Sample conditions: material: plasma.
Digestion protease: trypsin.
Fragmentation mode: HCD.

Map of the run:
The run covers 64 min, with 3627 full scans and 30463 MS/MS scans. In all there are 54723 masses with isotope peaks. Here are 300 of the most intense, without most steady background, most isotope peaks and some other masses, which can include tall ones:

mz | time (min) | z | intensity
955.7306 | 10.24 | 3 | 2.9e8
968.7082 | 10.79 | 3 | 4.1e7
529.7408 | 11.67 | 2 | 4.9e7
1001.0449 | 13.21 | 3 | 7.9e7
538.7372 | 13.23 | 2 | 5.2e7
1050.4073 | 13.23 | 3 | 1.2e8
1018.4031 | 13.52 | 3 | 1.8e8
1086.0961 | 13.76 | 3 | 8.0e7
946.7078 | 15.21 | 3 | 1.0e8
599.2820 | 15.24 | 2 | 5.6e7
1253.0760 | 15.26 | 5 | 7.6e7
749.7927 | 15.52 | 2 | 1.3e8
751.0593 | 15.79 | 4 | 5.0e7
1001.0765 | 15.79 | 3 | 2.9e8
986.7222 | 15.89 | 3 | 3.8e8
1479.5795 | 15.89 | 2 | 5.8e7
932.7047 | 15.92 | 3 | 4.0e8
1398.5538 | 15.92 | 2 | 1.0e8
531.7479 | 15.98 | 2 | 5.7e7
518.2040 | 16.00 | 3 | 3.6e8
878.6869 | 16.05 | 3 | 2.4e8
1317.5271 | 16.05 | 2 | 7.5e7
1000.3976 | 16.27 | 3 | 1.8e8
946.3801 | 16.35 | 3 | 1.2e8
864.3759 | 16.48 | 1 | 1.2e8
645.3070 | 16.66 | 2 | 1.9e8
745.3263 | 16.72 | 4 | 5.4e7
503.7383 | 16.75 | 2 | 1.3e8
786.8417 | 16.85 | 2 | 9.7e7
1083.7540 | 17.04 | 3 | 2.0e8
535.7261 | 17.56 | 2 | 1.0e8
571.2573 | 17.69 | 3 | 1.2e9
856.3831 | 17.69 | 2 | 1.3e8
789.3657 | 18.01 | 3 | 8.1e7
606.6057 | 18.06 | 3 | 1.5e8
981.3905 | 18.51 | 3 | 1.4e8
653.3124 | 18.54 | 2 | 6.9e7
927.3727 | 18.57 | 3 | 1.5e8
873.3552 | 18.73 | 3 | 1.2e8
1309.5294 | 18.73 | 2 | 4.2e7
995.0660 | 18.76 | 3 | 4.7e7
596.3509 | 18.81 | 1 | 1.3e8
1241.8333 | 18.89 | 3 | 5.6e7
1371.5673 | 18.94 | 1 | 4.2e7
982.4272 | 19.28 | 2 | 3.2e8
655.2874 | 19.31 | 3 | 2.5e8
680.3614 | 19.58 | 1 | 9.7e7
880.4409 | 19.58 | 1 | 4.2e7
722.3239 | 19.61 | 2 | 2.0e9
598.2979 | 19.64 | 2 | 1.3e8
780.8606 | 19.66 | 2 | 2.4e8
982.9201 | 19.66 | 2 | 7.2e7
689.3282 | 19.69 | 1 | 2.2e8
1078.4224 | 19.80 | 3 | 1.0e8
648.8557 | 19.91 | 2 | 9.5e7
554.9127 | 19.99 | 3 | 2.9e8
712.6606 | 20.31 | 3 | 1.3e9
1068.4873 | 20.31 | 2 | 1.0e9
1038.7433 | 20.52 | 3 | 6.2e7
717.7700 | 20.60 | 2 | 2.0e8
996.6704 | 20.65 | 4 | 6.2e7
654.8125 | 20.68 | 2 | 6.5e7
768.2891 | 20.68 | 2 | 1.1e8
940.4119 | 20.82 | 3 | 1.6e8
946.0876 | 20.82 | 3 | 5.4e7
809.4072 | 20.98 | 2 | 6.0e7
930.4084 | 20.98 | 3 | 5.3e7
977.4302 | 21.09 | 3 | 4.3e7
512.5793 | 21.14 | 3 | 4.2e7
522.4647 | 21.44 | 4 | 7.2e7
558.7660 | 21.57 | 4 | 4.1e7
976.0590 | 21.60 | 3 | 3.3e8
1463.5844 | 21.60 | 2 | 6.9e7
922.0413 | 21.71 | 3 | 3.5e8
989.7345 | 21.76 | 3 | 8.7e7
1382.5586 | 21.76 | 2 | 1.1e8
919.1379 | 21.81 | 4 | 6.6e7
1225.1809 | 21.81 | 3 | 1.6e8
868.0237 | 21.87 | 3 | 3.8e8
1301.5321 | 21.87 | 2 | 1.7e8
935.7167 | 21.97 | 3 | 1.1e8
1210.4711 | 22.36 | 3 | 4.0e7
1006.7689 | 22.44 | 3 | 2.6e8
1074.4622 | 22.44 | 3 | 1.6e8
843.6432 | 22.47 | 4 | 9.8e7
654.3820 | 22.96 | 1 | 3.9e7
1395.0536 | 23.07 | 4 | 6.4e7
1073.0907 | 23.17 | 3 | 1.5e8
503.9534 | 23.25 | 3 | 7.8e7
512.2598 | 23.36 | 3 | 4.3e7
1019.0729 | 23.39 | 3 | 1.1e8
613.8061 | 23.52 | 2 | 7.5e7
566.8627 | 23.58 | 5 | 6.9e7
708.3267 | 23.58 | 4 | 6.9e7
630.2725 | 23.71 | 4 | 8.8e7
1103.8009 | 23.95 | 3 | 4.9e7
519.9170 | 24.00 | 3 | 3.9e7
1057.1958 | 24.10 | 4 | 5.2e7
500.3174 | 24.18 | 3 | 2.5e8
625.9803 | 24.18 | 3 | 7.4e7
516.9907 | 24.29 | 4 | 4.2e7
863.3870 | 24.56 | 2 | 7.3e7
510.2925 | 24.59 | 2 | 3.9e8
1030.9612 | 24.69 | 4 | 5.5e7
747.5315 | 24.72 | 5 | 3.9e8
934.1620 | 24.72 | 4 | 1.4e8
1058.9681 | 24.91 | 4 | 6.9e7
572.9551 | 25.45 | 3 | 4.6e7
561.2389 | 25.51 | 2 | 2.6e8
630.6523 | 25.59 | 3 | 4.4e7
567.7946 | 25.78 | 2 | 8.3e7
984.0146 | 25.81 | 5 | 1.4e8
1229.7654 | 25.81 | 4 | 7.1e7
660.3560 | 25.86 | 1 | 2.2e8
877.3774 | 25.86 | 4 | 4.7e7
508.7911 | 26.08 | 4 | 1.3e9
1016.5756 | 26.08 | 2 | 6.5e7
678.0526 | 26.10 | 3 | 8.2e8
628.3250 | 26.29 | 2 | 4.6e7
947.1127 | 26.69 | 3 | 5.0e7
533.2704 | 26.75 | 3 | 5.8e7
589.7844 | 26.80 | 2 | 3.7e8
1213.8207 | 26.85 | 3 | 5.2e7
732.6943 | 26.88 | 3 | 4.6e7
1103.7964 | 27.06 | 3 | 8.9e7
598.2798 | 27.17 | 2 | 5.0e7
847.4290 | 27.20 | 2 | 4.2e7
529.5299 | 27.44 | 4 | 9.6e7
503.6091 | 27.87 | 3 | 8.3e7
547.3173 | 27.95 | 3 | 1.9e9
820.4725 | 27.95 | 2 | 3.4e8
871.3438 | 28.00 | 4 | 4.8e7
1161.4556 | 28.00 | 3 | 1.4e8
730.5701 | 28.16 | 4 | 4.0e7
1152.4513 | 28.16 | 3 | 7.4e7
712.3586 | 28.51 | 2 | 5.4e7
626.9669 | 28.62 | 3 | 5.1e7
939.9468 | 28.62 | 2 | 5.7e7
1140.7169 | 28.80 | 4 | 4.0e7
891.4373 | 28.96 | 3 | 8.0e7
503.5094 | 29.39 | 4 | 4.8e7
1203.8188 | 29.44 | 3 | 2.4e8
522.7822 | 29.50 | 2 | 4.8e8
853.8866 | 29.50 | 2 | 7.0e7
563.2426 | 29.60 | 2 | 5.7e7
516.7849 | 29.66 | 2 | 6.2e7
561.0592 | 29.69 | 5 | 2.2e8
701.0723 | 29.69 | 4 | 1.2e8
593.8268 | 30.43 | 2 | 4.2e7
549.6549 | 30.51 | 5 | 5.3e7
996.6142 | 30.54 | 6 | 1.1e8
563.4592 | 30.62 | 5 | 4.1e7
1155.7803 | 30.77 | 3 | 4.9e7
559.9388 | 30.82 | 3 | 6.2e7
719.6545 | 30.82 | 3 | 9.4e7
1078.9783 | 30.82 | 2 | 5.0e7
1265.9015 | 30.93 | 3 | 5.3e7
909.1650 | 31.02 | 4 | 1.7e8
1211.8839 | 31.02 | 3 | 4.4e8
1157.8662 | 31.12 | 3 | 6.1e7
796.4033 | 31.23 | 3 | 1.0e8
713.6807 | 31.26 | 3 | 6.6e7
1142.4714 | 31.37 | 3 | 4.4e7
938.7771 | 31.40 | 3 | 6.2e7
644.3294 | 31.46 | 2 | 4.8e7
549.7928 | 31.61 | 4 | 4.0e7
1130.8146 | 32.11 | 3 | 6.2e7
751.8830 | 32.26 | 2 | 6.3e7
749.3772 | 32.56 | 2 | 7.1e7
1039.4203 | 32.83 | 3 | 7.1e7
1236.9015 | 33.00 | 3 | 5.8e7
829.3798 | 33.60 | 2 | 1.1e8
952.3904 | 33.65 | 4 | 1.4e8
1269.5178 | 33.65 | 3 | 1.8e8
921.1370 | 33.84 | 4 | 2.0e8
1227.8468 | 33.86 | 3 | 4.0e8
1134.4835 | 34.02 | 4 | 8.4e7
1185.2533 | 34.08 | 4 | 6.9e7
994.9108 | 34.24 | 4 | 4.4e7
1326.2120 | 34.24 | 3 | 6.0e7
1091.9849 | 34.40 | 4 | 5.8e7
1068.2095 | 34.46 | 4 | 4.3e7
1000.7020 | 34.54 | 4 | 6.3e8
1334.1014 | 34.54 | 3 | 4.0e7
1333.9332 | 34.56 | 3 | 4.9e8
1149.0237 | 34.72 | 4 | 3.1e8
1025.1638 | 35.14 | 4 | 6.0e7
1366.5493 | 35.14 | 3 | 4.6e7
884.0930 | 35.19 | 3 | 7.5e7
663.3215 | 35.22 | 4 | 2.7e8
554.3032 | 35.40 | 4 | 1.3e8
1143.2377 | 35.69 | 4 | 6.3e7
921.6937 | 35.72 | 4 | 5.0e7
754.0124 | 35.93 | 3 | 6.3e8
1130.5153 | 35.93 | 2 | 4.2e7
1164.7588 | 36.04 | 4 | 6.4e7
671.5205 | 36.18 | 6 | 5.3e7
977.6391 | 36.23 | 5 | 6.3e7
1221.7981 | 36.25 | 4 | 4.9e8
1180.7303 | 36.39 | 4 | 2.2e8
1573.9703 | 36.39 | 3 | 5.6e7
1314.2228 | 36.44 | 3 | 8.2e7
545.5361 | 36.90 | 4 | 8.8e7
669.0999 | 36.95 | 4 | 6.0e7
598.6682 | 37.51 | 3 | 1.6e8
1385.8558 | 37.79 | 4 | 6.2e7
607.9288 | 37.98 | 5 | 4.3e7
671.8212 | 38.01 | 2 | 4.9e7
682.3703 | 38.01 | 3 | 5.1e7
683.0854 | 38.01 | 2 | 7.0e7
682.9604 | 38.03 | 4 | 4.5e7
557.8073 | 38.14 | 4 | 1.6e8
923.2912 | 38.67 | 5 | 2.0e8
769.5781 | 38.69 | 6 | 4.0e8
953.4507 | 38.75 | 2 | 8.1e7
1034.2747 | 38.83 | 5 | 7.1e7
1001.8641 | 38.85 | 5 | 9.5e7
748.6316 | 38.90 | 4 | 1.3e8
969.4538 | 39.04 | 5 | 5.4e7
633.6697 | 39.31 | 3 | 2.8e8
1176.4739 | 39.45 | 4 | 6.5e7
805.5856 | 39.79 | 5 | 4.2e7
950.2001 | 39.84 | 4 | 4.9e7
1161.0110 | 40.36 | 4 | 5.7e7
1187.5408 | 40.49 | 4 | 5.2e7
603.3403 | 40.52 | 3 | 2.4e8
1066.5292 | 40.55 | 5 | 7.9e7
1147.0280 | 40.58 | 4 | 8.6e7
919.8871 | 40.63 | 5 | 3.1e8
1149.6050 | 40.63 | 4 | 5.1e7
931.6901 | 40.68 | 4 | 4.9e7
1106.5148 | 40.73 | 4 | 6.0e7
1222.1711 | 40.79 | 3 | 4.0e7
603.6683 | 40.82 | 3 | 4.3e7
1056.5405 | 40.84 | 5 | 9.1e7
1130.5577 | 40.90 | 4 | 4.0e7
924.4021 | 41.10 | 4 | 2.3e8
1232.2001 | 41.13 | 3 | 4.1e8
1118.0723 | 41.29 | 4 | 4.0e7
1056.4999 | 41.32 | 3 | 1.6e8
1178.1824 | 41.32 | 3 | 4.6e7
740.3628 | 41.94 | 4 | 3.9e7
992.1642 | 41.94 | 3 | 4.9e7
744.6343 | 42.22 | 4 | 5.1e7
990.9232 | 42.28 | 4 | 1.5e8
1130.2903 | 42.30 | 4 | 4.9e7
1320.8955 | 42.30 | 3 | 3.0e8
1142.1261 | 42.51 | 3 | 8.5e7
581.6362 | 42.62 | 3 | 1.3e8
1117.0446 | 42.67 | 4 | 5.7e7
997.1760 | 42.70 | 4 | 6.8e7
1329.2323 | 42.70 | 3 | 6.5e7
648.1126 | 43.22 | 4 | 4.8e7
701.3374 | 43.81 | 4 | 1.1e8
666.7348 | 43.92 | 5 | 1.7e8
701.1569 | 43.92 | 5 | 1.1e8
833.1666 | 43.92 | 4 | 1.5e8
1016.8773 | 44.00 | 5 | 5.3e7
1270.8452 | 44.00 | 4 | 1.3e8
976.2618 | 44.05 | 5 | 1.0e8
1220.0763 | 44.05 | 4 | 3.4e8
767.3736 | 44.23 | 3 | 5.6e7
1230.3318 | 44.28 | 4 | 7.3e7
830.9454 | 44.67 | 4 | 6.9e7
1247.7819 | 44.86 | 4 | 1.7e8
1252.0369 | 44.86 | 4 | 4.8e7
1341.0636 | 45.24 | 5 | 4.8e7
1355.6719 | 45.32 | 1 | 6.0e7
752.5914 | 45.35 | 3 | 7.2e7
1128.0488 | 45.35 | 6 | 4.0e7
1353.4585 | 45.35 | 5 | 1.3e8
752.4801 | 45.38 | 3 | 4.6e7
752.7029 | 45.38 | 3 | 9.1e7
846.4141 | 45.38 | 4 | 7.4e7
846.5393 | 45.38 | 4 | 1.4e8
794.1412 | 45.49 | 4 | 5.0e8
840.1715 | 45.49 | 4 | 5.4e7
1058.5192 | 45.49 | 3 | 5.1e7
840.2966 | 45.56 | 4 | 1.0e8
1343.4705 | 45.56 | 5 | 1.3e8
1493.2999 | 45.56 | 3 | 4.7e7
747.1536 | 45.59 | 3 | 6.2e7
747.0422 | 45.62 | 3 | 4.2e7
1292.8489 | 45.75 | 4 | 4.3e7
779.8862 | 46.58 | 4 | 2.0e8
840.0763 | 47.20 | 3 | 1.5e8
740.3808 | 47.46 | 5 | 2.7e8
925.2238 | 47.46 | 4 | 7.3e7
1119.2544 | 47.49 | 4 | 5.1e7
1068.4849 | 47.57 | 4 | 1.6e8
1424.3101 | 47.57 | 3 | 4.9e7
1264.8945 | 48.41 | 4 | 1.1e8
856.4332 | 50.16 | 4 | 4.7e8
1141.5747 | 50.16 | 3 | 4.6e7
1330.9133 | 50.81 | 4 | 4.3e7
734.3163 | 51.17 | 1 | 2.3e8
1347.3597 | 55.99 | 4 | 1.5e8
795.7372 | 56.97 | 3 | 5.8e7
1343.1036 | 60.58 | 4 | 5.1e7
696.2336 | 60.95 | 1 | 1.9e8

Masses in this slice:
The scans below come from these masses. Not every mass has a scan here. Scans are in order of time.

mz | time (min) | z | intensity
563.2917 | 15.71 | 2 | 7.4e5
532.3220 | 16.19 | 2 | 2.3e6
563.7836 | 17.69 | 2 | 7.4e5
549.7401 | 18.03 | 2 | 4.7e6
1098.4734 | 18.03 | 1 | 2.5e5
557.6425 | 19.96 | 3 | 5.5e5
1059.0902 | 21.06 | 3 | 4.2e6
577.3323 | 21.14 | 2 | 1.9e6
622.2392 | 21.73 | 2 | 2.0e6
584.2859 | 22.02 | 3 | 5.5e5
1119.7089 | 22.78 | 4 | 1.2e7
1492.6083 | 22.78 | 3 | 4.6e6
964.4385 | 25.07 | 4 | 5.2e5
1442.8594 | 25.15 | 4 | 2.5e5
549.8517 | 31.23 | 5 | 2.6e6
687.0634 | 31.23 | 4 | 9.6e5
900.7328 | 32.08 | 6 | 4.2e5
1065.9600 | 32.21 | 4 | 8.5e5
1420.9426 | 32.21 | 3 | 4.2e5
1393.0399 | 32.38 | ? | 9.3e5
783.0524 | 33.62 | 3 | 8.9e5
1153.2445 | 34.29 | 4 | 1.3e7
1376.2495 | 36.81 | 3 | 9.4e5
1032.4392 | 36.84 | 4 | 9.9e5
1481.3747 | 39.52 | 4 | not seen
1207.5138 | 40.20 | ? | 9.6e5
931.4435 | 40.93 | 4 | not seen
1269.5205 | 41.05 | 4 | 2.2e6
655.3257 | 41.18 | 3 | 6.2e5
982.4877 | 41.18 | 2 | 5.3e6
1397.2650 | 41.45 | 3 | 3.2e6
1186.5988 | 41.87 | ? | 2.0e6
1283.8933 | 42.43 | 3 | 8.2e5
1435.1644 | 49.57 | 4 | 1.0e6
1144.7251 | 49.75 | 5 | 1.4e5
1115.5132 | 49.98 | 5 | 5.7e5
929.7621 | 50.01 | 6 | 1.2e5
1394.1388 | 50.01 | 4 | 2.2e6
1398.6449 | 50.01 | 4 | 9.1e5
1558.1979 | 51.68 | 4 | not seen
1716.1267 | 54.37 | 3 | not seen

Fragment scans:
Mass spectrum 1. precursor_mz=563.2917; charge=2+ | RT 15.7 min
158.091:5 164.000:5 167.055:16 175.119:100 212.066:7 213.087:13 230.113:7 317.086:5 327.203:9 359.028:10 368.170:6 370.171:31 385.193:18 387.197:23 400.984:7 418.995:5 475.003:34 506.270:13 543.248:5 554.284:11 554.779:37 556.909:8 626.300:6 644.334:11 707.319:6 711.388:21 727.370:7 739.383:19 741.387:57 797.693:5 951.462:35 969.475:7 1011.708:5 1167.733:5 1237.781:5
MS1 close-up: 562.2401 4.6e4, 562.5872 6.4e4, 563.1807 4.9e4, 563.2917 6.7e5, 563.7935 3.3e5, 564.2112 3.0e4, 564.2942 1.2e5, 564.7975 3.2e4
Interpreted peaks: y1-NH3 at 158.091; y1 at 175.119; b2-NH3 at 212.066; internal PD at 213.087; b3-NH3 at 368.170; y3-NH3 at 370.171; b3 at 385.193; y3 at 387.197; y9++ at 506.270; prec-H2O++ at 554.284; prec-NH3++ at 554.779; b6 at 626.300; y6 at 644.334; a7 at 711.388; b7 at 739.383; y7 at 741.387; b9 at 951.462
Putative peptide: NNRPSGIPDR
Chance of being right: 0.99

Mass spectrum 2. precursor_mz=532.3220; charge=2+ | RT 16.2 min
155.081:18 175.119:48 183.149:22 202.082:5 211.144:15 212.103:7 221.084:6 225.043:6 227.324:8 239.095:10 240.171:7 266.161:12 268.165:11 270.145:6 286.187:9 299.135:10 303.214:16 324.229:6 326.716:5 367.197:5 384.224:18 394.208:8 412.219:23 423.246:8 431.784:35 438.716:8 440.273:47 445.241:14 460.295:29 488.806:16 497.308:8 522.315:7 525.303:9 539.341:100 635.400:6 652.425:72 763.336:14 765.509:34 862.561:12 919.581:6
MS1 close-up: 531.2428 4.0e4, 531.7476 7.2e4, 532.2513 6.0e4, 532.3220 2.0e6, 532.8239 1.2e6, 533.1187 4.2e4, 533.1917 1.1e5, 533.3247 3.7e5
Interpreted peaks: internal GP at 155.081; y1 at 175.119; internal PL-CO at 183.149; b3 at 202.082; internal PL at 211.144; internal GGP at 212.103; internal HK at 266.161; internal GPL at 268.165; y2-NH3 at 286.187; b4 at 299.135; y2 at 303.214; internal PLI at 324.229; y5++ at 326.716; a5 at 384.224; b5-H2O at 394.208; b5 at 412.219; y3-NH3 at 423.246; y7++ at 431.784; y3 at 440.273; y8++ at 460.295; y9++ at 488.806; a6 at 497.308; y4-NH3 at 522.315; b6 at 525.303; y4 at 539.341; y5-NH3 at 635.400; y5 at 652.425; y6 at 765.509; y7 at 862.561; y8 at 919.581
Putative peptide: SGGPLIVHKR
Chance of being right: 0.99

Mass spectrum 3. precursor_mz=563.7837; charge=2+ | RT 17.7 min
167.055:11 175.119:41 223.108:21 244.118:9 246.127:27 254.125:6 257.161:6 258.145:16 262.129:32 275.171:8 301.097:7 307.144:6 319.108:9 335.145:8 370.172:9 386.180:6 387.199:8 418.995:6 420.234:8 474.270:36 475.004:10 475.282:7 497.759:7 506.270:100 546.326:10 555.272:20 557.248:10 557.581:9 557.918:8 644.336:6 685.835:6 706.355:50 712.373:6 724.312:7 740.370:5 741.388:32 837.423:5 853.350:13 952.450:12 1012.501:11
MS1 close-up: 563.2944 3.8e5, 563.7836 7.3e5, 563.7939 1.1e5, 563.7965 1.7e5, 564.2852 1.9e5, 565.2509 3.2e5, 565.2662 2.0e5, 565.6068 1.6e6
Relative to scan 1, this peptide measures about 0.98 Da heavier. Shared peaks include that scan's y1, y3, y6, y7 and y9++. Moved by the same mass: that scan's b3 to 386.180, b7 to 740.370, b9 to 952.450.
Interpreted peaks: y1 at 175.119; internal SGI at 258.145; y3-NH3 at 370.172; b3 at 386.180; y3 at 387.199; y9-NH3++ at 497.759; y9++ at 506.270; prec-NH3++ at 555.272; y6 at 644.336; a7 at 712.373; b7 at 740.370; y7 at 741.388; b8 at 837.423; b9 at 952.450
Putative peptide: N[Deamidated]NRPSGIPDR
Chance of being right: 0.98

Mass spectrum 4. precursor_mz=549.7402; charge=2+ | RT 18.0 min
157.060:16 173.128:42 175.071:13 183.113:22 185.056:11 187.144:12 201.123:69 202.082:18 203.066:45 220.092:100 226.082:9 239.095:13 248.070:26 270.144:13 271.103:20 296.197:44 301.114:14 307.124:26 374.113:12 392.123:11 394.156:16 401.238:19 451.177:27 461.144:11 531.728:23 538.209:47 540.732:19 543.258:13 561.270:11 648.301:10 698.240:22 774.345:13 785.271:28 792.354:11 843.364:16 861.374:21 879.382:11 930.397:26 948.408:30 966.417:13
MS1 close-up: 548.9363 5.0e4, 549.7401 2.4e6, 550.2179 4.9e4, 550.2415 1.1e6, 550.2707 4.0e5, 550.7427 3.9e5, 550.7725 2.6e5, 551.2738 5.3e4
Interpreted peaks: internal SS-H2O at 157.060; a2 at 173.128; internal SS at 175.071; b2-H2O at 183.113; b2 at 201.123; y2-H2O at 202.082; y2-NH3 at 203.066; y2 at 220.092; internal SC[Carbamidomethyl] at 248.070; b3-H2O at 296.197; y3 at 307.124; internal SC[Carbamidomethyl]SG at 392.123; y4 at 394.156; b4 at 401.238; y5 at 451.177; y6 at 538.209; prec-H2O++ at 540.732; b5-H2O at 543.258; b5 at 561.270; b6 at 648.301; y7 at 698.240; b8-H2O at 774.345; y8 at 785.271; b8 at 792.354; b9-H2O at 861.374; b9 at 879.382; b10-H2O at 948.408; b10 at 966.417
Putative peptide: VTISC[Carbamidomethyl]SGSSSN
Chance of being right: 0.99

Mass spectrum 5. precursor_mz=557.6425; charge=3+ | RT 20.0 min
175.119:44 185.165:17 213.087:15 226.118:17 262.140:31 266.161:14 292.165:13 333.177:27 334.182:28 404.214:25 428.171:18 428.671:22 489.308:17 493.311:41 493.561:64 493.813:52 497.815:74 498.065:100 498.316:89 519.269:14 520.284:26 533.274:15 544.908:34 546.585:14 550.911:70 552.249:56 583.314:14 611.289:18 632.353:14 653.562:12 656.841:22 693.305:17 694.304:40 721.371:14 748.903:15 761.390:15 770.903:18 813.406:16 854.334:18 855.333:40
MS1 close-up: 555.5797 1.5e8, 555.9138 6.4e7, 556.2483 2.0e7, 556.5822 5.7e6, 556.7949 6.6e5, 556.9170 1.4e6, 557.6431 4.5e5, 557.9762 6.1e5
Interpreted peaks: y1 at 175.119; a2 at 185.165; y4 at 519.269; b8++ at 520.284; y5 at 632.353; b10++ at 656.841; y11-NH3++ at 721.371; b12++ at 748.903; y6 at 761.390; y12-NH3++ at 770.903
Putative peptide: IVRQRQEELC[Carbamidomethyl]LAR
Chance of being right: 0.90

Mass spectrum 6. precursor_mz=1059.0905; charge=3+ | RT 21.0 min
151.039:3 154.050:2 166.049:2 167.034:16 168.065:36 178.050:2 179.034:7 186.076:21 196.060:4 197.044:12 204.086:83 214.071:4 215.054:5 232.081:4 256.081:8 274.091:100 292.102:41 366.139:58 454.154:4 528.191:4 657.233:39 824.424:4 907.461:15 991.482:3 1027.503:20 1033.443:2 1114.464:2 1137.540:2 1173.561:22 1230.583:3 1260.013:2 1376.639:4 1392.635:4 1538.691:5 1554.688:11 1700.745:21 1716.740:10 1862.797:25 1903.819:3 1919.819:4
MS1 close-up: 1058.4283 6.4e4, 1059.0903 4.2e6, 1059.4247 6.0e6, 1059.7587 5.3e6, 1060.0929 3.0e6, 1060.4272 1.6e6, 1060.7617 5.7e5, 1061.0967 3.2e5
Interpreted peaks: nothing assigned
Putative peptide: none found

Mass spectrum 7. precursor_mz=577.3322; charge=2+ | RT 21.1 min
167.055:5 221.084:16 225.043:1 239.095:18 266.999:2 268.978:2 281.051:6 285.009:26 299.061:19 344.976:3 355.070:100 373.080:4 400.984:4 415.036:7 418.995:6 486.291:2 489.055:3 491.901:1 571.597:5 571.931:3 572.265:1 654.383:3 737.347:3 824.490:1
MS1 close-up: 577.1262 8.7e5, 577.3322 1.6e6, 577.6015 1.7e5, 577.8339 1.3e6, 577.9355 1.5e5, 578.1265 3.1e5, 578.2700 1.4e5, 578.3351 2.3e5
Interpreted peaks: y4 at 486.291; y6 at 654.383; y8 at 824.490
Putative peptide: SNKGLPAPIEK
Chance of being right: 0.75

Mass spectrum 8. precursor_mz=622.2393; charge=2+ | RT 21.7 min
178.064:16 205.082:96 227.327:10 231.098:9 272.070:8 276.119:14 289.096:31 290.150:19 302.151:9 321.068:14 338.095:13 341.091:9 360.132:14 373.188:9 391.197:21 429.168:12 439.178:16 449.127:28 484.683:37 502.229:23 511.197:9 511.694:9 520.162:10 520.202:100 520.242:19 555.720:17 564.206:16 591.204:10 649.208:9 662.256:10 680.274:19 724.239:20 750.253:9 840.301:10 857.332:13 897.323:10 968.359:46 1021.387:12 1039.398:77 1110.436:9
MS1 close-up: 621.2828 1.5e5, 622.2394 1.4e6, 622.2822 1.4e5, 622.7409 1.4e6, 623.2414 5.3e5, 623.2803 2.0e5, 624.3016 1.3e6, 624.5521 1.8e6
Interpreted peaks: y2 at 205.082; internal TE at 231.098; y3 at 276.119; internal C[Carbamidomethyl]Q at 289.096; b3 at 290.150; internal C[Carbamidomethyl]C[Carbamidomethyl] at 321.068; internal C[Carbamidomethyl]QA at 360.132; b4-H2O at 373.188; b4 at 391.197; internal C[Carbamidomethyl]C[Carbamidomethyl]Q at 449.127; b5-H2O at 502.229; internal C[Carbamidomethyl]C[Carbamidomethyl]QA at 520.162; b5 at 520.242; y5 at 564.206; b6-H2O at 662.256; b6 at 680.274; y6 at 724.239; b7 at 840.301; b8 at 968.359; b9-H2O at 1021.387; b9 at 1039.398; b10 at 1110.436
Putative peptide: AAFTEC[Carbamidomethyl]C[Carbamidomethyl]QAAD
Chance of being right: 0.99

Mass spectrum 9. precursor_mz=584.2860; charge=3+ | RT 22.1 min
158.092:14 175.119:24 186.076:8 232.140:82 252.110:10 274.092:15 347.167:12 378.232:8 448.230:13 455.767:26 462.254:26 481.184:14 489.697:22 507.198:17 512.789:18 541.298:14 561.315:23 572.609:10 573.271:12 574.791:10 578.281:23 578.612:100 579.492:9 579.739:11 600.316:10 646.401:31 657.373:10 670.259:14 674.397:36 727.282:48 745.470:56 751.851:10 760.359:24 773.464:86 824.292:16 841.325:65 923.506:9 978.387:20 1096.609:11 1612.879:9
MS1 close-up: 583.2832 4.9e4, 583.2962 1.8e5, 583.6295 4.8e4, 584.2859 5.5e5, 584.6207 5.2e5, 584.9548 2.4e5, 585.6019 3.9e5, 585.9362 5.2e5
Interpreted peaks: y1-NH3 at 158.092; y1 at 175.119; y2 at 232.140; internal HN at 252.110; y3 at 347.167; b6-H2O++ at 378.232; b3 at 448.230; b7++ at 455.767; y8-NH3++ at 481.184; y8++ at 489.697; y4 at 507.198; b8++ at 512.789; b9++ at 541.298; b4 at 561.315; prec-H2O+++ at 578.281; prec-NH3+++ at 578.612; a5 at 646.401; b5-NH3 at 657.373; y5 at 670.259; b5 at 674.397; y6 at 727.282; a6 at 745.470; b12-NH3++ at 751.851; b12++ at 760.359; b6 at 773.464; y7-NH3 at 824.292; y7 at 841.325; y8 at 978.387
Putative peptide: QYRLIVHNGYC[Carbamidomethyl]DGR
Chance of being right: 0.99

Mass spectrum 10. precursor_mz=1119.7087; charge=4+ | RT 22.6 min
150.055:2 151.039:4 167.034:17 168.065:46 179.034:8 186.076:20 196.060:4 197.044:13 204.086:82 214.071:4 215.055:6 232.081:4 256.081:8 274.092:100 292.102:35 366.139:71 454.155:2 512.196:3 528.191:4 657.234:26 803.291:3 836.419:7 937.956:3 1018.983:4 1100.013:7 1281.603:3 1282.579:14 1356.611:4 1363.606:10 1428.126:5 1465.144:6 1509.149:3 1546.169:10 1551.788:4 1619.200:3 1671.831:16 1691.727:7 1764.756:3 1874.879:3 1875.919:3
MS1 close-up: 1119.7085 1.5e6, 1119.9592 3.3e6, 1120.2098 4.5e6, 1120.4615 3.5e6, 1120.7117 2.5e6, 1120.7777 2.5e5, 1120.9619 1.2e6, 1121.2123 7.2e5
Interpreted peaks: nothing assigned
Putative peptide: unassigned

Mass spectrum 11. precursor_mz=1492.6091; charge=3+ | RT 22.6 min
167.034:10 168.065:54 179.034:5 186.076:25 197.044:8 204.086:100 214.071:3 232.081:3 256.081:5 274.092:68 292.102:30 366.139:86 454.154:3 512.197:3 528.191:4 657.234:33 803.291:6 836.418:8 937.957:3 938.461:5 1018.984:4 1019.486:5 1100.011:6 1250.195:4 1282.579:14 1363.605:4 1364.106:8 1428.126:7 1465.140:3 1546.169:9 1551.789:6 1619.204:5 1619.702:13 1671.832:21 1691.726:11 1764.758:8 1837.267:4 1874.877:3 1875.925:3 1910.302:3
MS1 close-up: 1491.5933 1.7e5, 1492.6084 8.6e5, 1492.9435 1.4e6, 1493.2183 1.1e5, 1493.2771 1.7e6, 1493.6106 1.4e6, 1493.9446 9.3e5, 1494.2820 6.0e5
Interpreted peaks: nothing assigned
Putative peptide: unassigned

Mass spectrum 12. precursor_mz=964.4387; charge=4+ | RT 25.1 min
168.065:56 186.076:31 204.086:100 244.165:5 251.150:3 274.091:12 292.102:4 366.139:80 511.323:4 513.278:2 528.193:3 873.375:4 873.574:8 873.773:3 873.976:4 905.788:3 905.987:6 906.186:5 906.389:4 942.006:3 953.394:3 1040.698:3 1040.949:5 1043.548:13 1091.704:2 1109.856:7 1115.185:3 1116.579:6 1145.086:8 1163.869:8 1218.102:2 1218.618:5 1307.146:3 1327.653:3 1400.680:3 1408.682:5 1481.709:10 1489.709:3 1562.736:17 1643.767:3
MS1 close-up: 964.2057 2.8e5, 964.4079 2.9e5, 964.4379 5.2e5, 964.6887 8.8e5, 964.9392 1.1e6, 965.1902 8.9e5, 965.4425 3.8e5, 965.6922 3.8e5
Interpreted peaks: nothing assigned
Putative peptide: unidentified

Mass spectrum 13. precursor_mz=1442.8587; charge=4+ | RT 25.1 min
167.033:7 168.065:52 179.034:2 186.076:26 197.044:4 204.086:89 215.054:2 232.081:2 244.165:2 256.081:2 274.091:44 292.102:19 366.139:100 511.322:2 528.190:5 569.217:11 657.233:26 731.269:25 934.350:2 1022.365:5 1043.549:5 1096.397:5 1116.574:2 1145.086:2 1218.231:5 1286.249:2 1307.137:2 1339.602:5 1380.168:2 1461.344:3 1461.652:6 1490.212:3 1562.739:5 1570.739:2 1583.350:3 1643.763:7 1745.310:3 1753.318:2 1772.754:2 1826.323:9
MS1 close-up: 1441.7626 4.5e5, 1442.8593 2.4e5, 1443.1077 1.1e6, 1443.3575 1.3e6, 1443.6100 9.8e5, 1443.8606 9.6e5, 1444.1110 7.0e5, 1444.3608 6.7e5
Interpreted peaks: nothing assigned
Putative peptide: no confident match

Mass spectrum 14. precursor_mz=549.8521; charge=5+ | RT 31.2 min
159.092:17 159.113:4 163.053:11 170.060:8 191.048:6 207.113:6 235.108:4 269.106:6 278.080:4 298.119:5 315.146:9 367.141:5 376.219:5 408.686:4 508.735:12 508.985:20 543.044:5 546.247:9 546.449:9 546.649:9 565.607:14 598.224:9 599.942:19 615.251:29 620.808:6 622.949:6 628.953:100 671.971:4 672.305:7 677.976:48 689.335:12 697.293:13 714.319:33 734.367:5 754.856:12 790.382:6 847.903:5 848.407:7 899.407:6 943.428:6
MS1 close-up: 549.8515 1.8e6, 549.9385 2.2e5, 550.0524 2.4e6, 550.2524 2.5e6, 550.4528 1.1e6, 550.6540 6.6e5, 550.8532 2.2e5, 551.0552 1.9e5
Interpreted peaks: imm(W) at 159.092; internal SC-CO at 163.053; internal SC at 191.048; internal FS-CO at 207.113; internal FS at 235.108; internal MH at 269.106; internal SCS at 278.080; b2-NH3 at 298.119; b2 at 315.146; y3 at 376.219; prec-H2O^5 at 546.247; prec-NH3^5 at 546.449; prec-NH3^5 isotope at 546.649; y14+++ at 565.607; b5-NH3 at 598.224; y15+++ at 599.942; b5 at 615.251; y10++ at 620.808; y16+++ at 628.953; y17+++ at 677.976; y11++ at 689.335; b6-NH3 at 697.293; b6 at 714.319; y12++ at 754.856; y6 at 790.382; y14++ at 847.903; y14++ isotope at 848.407; y15++ at 899.407
Putative peptide: WQEGNVFSCSVMHEALHNHYTQK
Chance of being right: 0.99

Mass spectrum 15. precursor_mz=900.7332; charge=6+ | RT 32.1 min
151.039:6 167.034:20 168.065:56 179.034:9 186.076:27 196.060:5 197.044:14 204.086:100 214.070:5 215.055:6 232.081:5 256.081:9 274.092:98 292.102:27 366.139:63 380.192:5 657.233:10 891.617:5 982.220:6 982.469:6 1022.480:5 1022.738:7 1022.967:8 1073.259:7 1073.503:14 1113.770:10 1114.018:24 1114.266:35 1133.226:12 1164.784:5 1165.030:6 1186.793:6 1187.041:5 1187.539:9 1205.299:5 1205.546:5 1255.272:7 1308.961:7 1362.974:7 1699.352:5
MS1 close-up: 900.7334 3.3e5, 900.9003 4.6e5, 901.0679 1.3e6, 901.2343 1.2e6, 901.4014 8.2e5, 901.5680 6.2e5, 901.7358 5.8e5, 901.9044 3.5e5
Interpreted peaks: nothing assigned
Putative peptide: unassigned

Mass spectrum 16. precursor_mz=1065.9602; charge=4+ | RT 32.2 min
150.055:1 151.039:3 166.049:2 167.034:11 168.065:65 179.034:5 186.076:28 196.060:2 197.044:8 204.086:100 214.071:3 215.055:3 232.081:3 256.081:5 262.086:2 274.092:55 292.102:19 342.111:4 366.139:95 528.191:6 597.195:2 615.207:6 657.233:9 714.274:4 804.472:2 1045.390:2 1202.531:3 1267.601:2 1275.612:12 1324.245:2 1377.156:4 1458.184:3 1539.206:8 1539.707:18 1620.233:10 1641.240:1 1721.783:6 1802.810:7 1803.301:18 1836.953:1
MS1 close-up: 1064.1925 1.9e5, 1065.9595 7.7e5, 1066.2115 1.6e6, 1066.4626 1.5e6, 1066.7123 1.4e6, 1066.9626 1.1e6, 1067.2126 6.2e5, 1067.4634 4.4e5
Interpreted peaks: oxonium HexNAc-2H2O at 168.065; oxonium HexNAc-H2O at 186.076; oxonium HexNAc at 204.086; internal TC[Carbamidomethyl] at 262.086; oxonium NeuAc-H2O at 274.092; oxonium NeuAc at 292.102; y2 at 342.111; oxonium HexHexNAc at 366.139; oxonium Hex2HexNAc at 528.191; y5-H2O at 597.195; y5 at 615.207; oxonium HexHexNAcNeuAc at 657.233; y6 at 714.274; b8 at 804.472; y9 at 1045.390; Y1++ at 1275.612; Y2++ at 1377.156; Y3++ at 1458.184; Y4++ at 1539.206; Y4++ isotope at 1539.707; Y5++ at 1620.233
Putative peptide: LAGKPTHVN[Glycan:HexNAc4Hex5NeuAc1]VSVVMAEVDGTC[Carbamidomethyl]Y
Chance of being right: 0.90

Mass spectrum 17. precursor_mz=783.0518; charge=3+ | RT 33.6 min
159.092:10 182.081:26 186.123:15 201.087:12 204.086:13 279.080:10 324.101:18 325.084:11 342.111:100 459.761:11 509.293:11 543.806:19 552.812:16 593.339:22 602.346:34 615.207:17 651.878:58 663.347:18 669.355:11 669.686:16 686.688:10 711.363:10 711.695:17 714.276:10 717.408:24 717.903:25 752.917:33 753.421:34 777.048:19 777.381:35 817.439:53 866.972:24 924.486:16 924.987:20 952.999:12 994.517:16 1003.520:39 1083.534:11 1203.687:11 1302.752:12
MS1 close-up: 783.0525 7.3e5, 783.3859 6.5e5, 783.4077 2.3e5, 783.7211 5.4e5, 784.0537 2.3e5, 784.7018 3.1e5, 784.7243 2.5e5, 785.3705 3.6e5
Interpreted peaks: y1 at 182.081; internal GK at 186.123; internal AE at 201.087; y2-H2O at 324.101; y2 at 342.111; b9++ at 459.761; b10++ at 509.293; b11-H2O++ at 543.806; b11++ at 552.812; b12-H2O++ at 593.339; b12++ at 602.346; y5 at 615.207; b13++ at 651.878; y6 at 714.276; b15++ at 752.917; b15++ isotope at 753.421; prec-H2O+++ at 777.048; prec-NH3+++ at 777.381; b16++ at 817.439; b17++ at 866.972; b18++ at 924.486; b18++ isotope at 924.987; b19++ at 952.999; b20-H2O++ at 994.517; b20++ at 1003.520; b21++ at 1083.534; b12 at 1203.687; b13 at 1302.752
Putative peptide: LAGKPTHVNVSVVMAEVDGTC[Carbamidomethyl]Y
Chance of being right: 0.99

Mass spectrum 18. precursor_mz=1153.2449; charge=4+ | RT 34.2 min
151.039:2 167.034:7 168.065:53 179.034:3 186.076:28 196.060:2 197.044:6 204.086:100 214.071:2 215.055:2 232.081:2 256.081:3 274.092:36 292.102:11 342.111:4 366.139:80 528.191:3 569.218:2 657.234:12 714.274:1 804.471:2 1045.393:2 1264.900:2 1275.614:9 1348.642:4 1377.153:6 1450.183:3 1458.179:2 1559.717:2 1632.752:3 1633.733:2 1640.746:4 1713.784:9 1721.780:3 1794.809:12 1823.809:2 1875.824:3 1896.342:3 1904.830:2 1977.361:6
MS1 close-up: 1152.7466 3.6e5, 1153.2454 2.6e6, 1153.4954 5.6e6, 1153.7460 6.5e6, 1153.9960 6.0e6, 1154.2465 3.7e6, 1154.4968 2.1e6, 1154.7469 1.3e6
Interpreted peaks: nothing assigned
Putative peptide: unknown

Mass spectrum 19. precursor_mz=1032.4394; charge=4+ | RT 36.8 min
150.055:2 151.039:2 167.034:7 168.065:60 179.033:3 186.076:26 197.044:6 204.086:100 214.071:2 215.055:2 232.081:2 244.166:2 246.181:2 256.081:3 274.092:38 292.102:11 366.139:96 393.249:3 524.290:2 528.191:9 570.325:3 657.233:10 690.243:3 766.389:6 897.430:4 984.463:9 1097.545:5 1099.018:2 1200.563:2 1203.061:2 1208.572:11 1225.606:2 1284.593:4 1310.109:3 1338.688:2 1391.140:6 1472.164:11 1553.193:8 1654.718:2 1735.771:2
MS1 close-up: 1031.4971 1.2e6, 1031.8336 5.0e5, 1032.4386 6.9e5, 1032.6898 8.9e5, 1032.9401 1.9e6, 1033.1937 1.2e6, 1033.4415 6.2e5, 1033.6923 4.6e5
Interpreted peaks: oxonium HexNAc-2H2O at 168.065; oxonium HexNAc-H2O at 186.076; oxonium HexNAc at 204.086; y2 at 246.181; oxonium NeuAc-H2O at 274.092; oxonium NeuAc at 292.102; oxonium HexHexNAc at 366.139; y3 at 393.249; y4 at 524.290; oxonium Hex2HexNAc at 528.191; oxonium HexHexNAcNeuAc at 657.233; y7 at 766.389; y8 at 897.430; y9 at 984.463; y10 at 1097.545; y11-NH3 at 1208.572; y11 at 1225.606; Y2++ at 1310.109; y12 at 1338.688; Y3++ at 1391.140; Y4++ at 1472.164; Y5++ at 1553.193
Putative peptide: TLN[Glycan:HexNAc4Hex5NeuAc1]QSSDELQLSMGNAMFVK
Chance of being right: 0.90

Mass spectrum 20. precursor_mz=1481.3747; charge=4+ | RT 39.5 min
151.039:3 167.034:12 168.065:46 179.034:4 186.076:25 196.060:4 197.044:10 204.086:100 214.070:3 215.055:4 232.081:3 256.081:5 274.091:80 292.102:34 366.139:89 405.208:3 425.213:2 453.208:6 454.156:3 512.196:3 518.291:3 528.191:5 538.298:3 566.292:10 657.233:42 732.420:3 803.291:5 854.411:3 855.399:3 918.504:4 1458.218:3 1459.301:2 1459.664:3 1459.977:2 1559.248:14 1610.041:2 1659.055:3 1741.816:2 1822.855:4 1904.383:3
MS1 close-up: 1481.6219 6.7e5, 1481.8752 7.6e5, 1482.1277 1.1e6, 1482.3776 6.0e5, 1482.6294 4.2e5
Interpreted peaks: nothing assigned
Putative peptide: unidentified

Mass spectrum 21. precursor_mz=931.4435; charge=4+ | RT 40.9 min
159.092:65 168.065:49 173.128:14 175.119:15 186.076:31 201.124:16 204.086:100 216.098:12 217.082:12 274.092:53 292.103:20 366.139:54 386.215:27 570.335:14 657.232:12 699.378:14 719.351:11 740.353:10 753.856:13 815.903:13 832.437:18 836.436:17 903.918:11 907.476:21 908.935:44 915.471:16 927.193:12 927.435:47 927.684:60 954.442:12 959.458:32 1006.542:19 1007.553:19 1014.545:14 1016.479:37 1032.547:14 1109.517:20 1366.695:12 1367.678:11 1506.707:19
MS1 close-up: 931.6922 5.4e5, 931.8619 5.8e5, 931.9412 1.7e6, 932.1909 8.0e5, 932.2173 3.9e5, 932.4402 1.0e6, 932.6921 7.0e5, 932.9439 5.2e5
Interpreted peaks: imm(W) at 159.092; y1 at 175.119; y3 at 386.215; y5 at 570.335; y6 at 699.378; b6 at 719.351; b13++ at 753.856; y14++ at 815.903; b7 at 832.437; y7 at 836.436; b15++ at 903.918; y8 at 907.476; b8-H2O at 915.471; prec-NH3++++ at 927.193; prec-NH3++++ isotope at 927.435; prec-NH3++++ 2nd isotope at 927.684; b16++ at 954.442; y9 at 1006.542; y9 isotope at 1007.553; b9-H2O at 1014.545; b9 at 1032.547; y12 at 1366.695; b13 at 1506.707
Putative peptide: YFAHSILTVSEEEWNTGQTYTC[Carbamidomethyl]VVAHEALPNR
Chance of being right: 0.90

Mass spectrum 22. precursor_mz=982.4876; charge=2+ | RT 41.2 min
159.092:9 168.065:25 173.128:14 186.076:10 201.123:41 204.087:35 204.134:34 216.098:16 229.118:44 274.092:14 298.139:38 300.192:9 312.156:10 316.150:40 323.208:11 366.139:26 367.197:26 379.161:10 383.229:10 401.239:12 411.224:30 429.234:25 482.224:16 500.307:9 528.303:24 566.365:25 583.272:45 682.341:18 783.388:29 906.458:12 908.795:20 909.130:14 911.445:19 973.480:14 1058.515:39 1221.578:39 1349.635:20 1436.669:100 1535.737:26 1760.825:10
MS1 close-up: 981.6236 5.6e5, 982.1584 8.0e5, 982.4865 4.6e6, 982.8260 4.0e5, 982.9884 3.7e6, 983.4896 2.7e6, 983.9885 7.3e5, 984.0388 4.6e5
Interpreted peaks: a2 at 201.123; y2 at 204.134; internal SQ at 216.098; b2 at 229.118; b3-H2O at 298.139; internal SLV at 300.192; b3 at 316.150; y3 at 367.197; internal SQY at 379.161; a4 at 401.239; b4-H2O at 411.224; b4 at 429.234; y4 at 482.224; a5 at 500.307; b5 at 528.303; y5 at 583.272; y6 at 682.341; y7 at 783.388; b8 at 906.458; y8 at 911.445; prec-H2O++ at 973.480; y9 at 1058.515; y10 at 1221.578; y11 at 1349.635; y12 at 1436.669; y13 at 1535.737; b15 at 1760.825
Putative peptide: VESLVSQYFQTVTDYGK
Chance of being right: 0.99

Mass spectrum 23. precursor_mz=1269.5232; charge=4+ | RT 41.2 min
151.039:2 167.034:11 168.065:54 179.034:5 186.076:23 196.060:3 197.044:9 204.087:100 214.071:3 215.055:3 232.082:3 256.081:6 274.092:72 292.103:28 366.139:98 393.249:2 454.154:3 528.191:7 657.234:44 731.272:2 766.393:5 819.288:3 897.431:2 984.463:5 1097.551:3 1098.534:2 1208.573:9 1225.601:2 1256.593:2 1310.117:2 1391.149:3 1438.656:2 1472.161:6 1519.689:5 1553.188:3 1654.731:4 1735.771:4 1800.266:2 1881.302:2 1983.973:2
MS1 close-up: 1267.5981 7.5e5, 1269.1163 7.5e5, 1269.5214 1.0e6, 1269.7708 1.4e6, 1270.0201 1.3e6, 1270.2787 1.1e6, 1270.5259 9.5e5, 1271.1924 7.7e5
Interpreted peaks: oxonium HexNAc-2H2O at 168.065; oxonium HexNAc-H2O at 186.076; oxonium HexNAc at 204.087; oxonium NeuAc-H2O at 274.092; oxonium NeuAc at 292.103; oxonium HexHexNAc at 366.139; y3 at 393.249; oxonium Hex2HexNAc at 528.191; oxonium HexHexNAcNeuAc at 657.234; y7 at 766.393; y8 at 897.431; y9 at 984.463; y10 at 1097.551; y11-NH3 at 1208.573; y11 at 1225.601; Y2++ at 1310.117; Y3++ at 1391.149; Y4++ at 1472.161; Y5++ at 1553.188
Putative peptide: TLN[Glycan:HexNAc5Hex6NeuAc3]QSSDELQLSMGNAMFVK picked at isotope +1
Chance of being right: 0.90

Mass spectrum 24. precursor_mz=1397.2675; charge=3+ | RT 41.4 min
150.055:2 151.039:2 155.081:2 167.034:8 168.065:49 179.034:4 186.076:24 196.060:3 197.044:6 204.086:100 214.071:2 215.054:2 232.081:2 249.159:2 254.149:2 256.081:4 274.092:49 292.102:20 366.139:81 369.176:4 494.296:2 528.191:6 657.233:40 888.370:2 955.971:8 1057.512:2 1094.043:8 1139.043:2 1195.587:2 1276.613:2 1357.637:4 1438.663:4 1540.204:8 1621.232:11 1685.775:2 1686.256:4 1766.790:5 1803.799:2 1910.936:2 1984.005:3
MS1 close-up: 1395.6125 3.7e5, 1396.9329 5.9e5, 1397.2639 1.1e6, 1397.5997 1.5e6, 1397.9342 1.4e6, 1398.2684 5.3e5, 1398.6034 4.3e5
Interpreted peaks: nothing assigned
Putative peptide: unassigned

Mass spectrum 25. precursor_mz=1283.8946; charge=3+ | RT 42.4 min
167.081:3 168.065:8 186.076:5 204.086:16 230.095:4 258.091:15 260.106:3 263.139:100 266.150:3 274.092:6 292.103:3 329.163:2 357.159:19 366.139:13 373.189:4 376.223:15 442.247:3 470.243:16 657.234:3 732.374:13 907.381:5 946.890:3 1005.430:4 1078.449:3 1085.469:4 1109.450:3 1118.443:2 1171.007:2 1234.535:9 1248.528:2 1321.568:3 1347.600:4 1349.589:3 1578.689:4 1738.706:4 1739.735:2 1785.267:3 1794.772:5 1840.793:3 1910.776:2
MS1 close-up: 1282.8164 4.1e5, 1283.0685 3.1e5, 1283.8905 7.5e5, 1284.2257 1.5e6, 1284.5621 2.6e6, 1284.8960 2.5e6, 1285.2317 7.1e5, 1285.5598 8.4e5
Interpreted peaks: internal PC[Carbamidomethyl]-CO at 230.095; internal PC[Carbamidomethyl] at 258.091; b2 at 260.106; y2 at 263.139; internal PC[Carbamidomethyl]V at 357.159; b3 at 373.189; y3 at 376.223; internal PC[Carbamidomethyl]VL at 470.243; y6 at 732.374; b7 at 907.381; b9 at 1078.449; b10-NH3 at 1118.443; b11 at 1234.535; b12 at 1321.568; y13 at 1347.600; b15 at 1738.706; b17 at 1910.776
Putative peptide: QMLC[Carbamidomethyl]TC[Carbamidomethyl]LGNGVSC[Carbamidomethyl]QETAVTQTYGGNSNGEPC[Carbamidomethyl]VLPF
Chance of being right: 0.90

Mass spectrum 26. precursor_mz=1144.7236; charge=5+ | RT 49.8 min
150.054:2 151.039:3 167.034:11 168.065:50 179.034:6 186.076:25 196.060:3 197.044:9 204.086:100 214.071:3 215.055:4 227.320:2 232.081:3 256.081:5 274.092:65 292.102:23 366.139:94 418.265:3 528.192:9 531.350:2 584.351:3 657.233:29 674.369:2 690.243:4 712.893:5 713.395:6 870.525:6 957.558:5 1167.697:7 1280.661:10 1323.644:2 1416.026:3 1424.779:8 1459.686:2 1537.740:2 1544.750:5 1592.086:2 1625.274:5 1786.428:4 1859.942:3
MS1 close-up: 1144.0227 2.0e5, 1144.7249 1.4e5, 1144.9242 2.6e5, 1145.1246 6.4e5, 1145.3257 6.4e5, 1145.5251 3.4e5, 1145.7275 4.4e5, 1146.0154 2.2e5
Interpreted peaks: nothing assigned
Putative peptide: unidentified

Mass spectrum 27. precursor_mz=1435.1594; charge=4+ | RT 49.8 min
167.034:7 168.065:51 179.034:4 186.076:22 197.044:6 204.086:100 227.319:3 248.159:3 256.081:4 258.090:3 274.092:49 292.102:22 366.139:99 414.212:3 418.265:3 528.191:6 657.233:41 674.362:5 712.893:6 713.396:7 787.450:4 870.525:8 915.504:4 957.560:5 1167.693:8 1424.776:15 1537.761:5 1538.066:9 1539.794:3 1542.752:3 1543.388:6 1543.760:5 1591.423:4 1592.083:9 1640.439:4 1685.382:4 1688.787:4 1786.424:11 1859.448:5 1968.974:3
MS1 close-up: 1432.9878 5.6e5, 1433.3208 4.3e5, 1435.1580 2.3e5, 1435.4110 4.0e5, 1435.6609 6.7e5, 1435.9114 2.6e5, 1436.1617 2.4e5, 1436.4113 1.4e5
Interpreted peaks: oxonium HexNAc-2H2O at 168.065; oxonium HexNAc-H2O at 186.076; oxonium HexNAc at 204.086; y2 at 248.159; internal PC[Carbamidomethyl] at 258.090; oxonium NeuAc-H2O at 274.092; oxonium NeuAc at 292.102; oxonium HexHexNAc at 366.139; b3 at 414.212; y4 at 418.265; oxonium Hex2HexNAc at 528.191; oxonium HexHexNAcNeuAc at 657.233; b5 at 674.362; y13++ at 712.893; y13++ isotope at 713.396; b6 at 787.450; y8 at 870.525; b8 at 915.504; y9 at 957.560; y11 at 1167.693; y13 at 1424.776; y14 at 1539.794; Y1++ at 1786.424; Y1+Fuc++ at 1859.448; Y3++ at 1968.974
Putative peptide: LYHFLLGAWSLNATELDPC[Carbamidomethyl]PLSPELLGLTK plus an N-glycan near 2368 Da; its composition is open, taking the precursor as the M+1 isotope peak
Chance of being right: 0.90

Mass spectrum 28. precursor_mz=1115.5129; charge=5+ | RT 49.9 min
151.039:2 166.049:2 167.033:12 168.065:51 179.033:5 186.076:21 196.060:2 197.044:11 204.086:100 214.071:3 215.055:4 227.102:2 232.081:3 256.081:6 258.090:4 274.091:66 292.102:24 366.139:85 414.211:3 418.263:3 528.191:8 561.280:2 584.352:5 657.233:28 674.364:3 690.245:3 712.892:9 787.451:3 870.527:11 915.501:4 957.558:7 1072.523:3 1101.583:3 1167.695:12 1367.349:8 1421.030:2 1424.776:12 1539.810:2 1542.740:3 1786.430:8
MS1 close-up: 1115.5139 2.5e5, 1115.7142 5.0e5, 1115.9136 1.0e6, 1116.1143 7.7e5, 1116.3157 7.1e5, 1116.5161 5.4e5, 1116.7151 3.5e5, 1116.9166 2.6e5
Interpreted peaks: oxonium HexNAc-2H2O at 168.065; oxonium HexNAc-H2O at 186.076; oxonium HexNAc at 204.086; internal PE at 227.102; internal PC[Carbamidomethyl] at 258.090; oxonium NeuAc-H2O at 274.091; oxonium NeuAc at 292.102; oxonium HexHexNAc at 366.139; b3 at 414.211; y4 at 418.263; oxonium Hex2HexNAc at 528.191; b4 at 561.280; y11++ at 584.352; oxonium HexHexNAcNeuAc at 657.233; b5 at 674.364; y13++ at 712.892; b6 at 787.451; y8 at 870.527; b8 at 915.501; y9 at 957.558; b9 at 1101.583; y11 at 1167.695; Y5+++ at 1421.030; y13 at 1424.776; y14 at 1539.810; Y1++ at 1786.430
Putative peptide: LYHFLLGAWSLN[Glycan:HexNAc4Hex5NeuAc2]ATELDPC[Carbamidomethyl]PLSPELLGLTK
Chance of being right: 0.90

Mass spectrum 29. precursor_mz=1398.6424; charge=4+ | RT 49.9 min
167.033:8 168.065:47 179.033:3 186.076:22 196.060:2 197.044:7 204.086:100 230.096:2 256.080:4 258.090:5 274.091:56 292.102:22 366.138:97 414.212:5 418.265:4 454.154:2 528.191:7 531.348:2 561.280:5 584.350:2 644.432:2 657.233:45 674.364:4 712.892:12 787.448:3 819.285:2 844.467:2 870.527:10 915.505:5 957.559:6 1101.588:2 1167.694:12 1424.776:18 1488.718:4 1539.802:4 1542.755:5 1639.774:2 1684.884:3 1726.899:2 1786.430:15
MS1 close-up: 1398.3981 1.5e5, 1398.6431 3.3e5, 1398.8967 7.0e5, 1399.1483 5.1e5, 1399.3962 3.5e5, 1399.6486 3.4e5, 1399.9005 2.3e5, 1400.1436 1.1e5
Interpreted peaks: oxonium HexNAc-2H2O at 168.065; oxonium HexNAc-H2O at 186.076; oxonium HexNAc at 204.086; internal PC[Carbamidomethyl]-CO at 230.096; internal PC[Carbamidomethyl] at 258.090; oxonium HexHexNAc at 366.138; b3 at 414.212; y4 at 418.265; oxonium Hex2HexNAc at 528.191; y5 at 531.348; b4 at 561.280; y11++ at 584.350; y6 at 644.432; b5 at 674.364; y13++ at 712.892; b6 at 787.448; b7 at 844.467; y8 at 870.527; b8 at 915.505; y9 at 957.559; b9 at 1101.588; y11 at 1167.694; y13 at 1424.776; y14 at 1539.802; Y0++ at 1684.884; Y1++ at 1786.430
Putative peptide: LYHFLLGAWSLNATELDPC[Carbamidomethyl]PLSPELLGLTK plus an N-glycan near 2223 Da; its composition is open
Chance of being right: 0.90

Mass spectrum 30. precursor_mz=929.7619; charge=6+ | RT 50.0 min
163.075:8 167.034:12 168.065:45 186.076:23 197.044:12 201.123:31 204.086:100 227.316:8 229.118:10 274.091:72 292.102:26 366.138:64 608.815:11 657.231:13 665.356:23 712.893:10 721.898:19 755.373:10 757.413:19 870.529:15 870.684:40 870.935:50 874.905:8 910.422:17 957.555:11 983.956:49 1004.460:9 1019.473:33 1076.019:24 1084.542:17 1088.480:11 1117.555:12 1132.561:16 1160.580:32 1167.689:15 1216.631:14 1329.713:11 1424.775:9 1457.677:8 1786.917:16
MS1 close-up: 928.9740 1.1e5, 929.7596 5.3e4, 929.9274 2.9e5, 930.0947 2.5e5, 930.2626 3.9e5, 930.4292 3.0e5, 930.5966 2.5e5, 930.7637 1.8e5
Interpreted peaks: nothing assigned
Putative peptide: not identified

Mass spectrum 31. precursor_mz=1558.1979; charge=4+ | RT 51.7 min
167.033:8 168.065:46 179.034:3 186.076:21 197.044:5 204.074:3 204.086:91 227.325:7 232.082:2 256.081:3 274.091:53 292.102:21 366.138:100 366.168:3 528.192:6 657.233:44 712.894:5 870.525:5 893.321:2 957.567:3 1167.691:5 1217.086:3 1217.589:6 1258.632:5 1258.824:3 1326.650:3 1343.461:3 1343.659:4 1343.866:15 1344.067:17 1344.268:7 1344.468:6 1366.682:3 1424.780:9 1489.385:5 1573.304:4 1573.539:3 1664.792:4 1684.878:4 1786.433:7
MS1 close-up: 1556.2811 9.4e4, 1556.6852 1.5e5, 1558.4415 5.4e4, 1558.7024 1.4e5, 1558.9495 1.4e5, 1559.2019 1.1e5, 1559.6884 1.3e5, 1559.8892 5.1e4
Interpreted peaks: nothing assigned
Putative peptide: none found

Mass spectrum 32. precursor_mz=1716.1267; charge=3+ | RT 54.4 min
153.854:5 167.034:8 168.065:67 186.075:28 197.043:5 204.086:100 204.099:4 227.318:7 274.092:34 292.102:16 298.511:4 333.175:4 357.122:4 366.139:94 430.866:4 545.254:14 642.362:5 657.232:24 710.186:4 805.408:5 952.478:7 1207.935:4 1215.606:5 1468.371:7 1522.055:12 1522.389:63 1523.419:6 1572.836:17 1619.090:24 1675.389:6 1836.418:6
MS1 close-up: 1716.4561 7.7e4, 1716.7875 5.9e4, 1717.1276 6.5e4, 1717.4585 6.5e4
Interpreted peaks: nothing assigned
Putative peptide: unassigned

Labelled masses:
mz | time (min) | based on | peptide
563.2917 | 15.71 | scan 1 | NNRPSGIPDR
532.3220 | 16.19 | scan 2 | SGGPLIVHKR
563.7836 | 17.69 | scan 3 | N[Deamidated]NRPSGIPDR
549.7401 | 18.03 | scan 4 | VTISC[Carbamidomethyl]SGSSSN
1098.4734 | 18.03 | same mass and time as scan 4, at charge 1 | VTISC[Carbamidomethyl]SGSSSN
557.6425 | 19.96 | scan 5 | IVRQRQEELC[Carbamidomethyl]LAR
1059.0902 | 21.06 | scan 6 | unassigned
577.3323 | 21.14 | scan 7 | SNKGLPAPIEK (uncertain)
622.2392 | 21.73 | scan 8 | AAFTEC[Carbamidomethyl]C[Carbamidomethyl]QAAD
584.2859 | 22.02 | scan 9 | QYRLIVHNGYC[Carbamidomethyl]DGR
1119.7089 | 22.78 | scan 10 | unassigned
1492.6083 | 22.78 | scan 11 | unassigned
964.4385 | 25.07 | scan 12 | unassigned
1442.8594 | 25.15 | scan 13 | unassigned
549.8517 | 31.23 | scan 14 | WQEGNVFSCSVMHEALHNHYTQK
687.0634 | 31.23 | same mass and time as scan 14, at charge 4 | WQEGNVFSCSVMHEALHNHYTQK
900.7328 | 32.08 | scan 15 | unassigned
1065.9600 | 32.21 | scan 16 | LAGKPTHVN[Glycan:HexNAc4Hex5NeuAc1]VSVVMAEVDGTC[Carbamidomethyl]Y
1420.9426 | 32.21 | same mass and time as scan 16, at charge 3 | LAGKPTHVN[Glycan:HexNAc4Hex5NeuAc1]VSVVMAEVDGTC[Carbamidomethyl]Y
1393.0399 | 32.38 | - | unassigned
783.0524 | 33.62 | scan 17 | LAGKPTHVNVSVVMAEVDGTC[Carbamidomethyl]Y
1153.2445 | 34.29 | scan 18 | unassigned
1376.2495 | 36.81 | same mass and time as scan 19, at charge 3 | TLN[Glycan:HexNAc4Hex5NeuAc1]QSSDELQLSMGNAMFVK
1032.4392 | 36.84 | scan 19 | TLN[Glycan:HexNAc4Hex5NeuAc1]QSSDELQLSMGNAMFVK
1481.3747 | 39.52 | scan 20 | unassigned
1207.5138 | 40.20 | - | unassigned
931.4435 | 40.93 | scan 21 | YFAHSILTVSEEEWNTGQTYTC[Carbamidomethyl]VVAHEALPNR
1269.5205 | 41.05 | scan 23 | TLN[Glycan:HexNAc5Hex6NeuAc3]QSSDELQLSMGNAMFVK picked at isotope +1
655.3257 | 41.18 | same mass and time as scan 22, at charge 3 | VESLVSQYFQTVTDYGK
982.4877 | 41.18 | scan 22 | VESLVSQYFQTVTDYGK
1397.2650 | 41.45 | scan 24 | unassigned
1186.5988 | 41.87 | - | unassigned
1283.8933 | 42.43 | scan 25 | QMLC[Carbamidomethyl]TC[Carbamidomethyl]LGNGVSC[Carbamidomethyl]QETAVTQTYGGNSNGEPC[Carbamidomethyl]VLPF
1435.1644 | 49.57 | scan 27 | LYHFLLGAWSLNATELDPC[Carbamidomethyl]PLSPELLGLTK with an N-glycan of about 2368 Da, composition not settled, taking the precursor as the M+1 isotope peak
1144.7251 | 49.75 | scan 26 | unassigned
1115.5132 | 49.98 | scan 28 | LYHFLLGAWSLN[Glycan:HexNAc4Hex5NeuAc2]ATELDPC[Carbamidomethyl]PLSPELLGLTK
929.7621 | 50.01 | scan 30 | unassigned
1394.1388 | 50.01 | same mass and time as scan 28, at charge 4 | LYHFLLGAWSLN[Glycan:HexNAc4Hex5NeuAc2]ATELDPC[Carbamidomethyl]PLSPELLGLTK
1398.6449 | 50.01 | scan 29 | LYHFLLGAWSLNATELDPC[Carbamidomethyl]PLSPELLGLTK with an N-glycan of about 2223 Da, composition not settled
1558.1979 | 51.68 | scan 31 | unassigned
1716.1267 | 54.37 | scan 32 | unassigned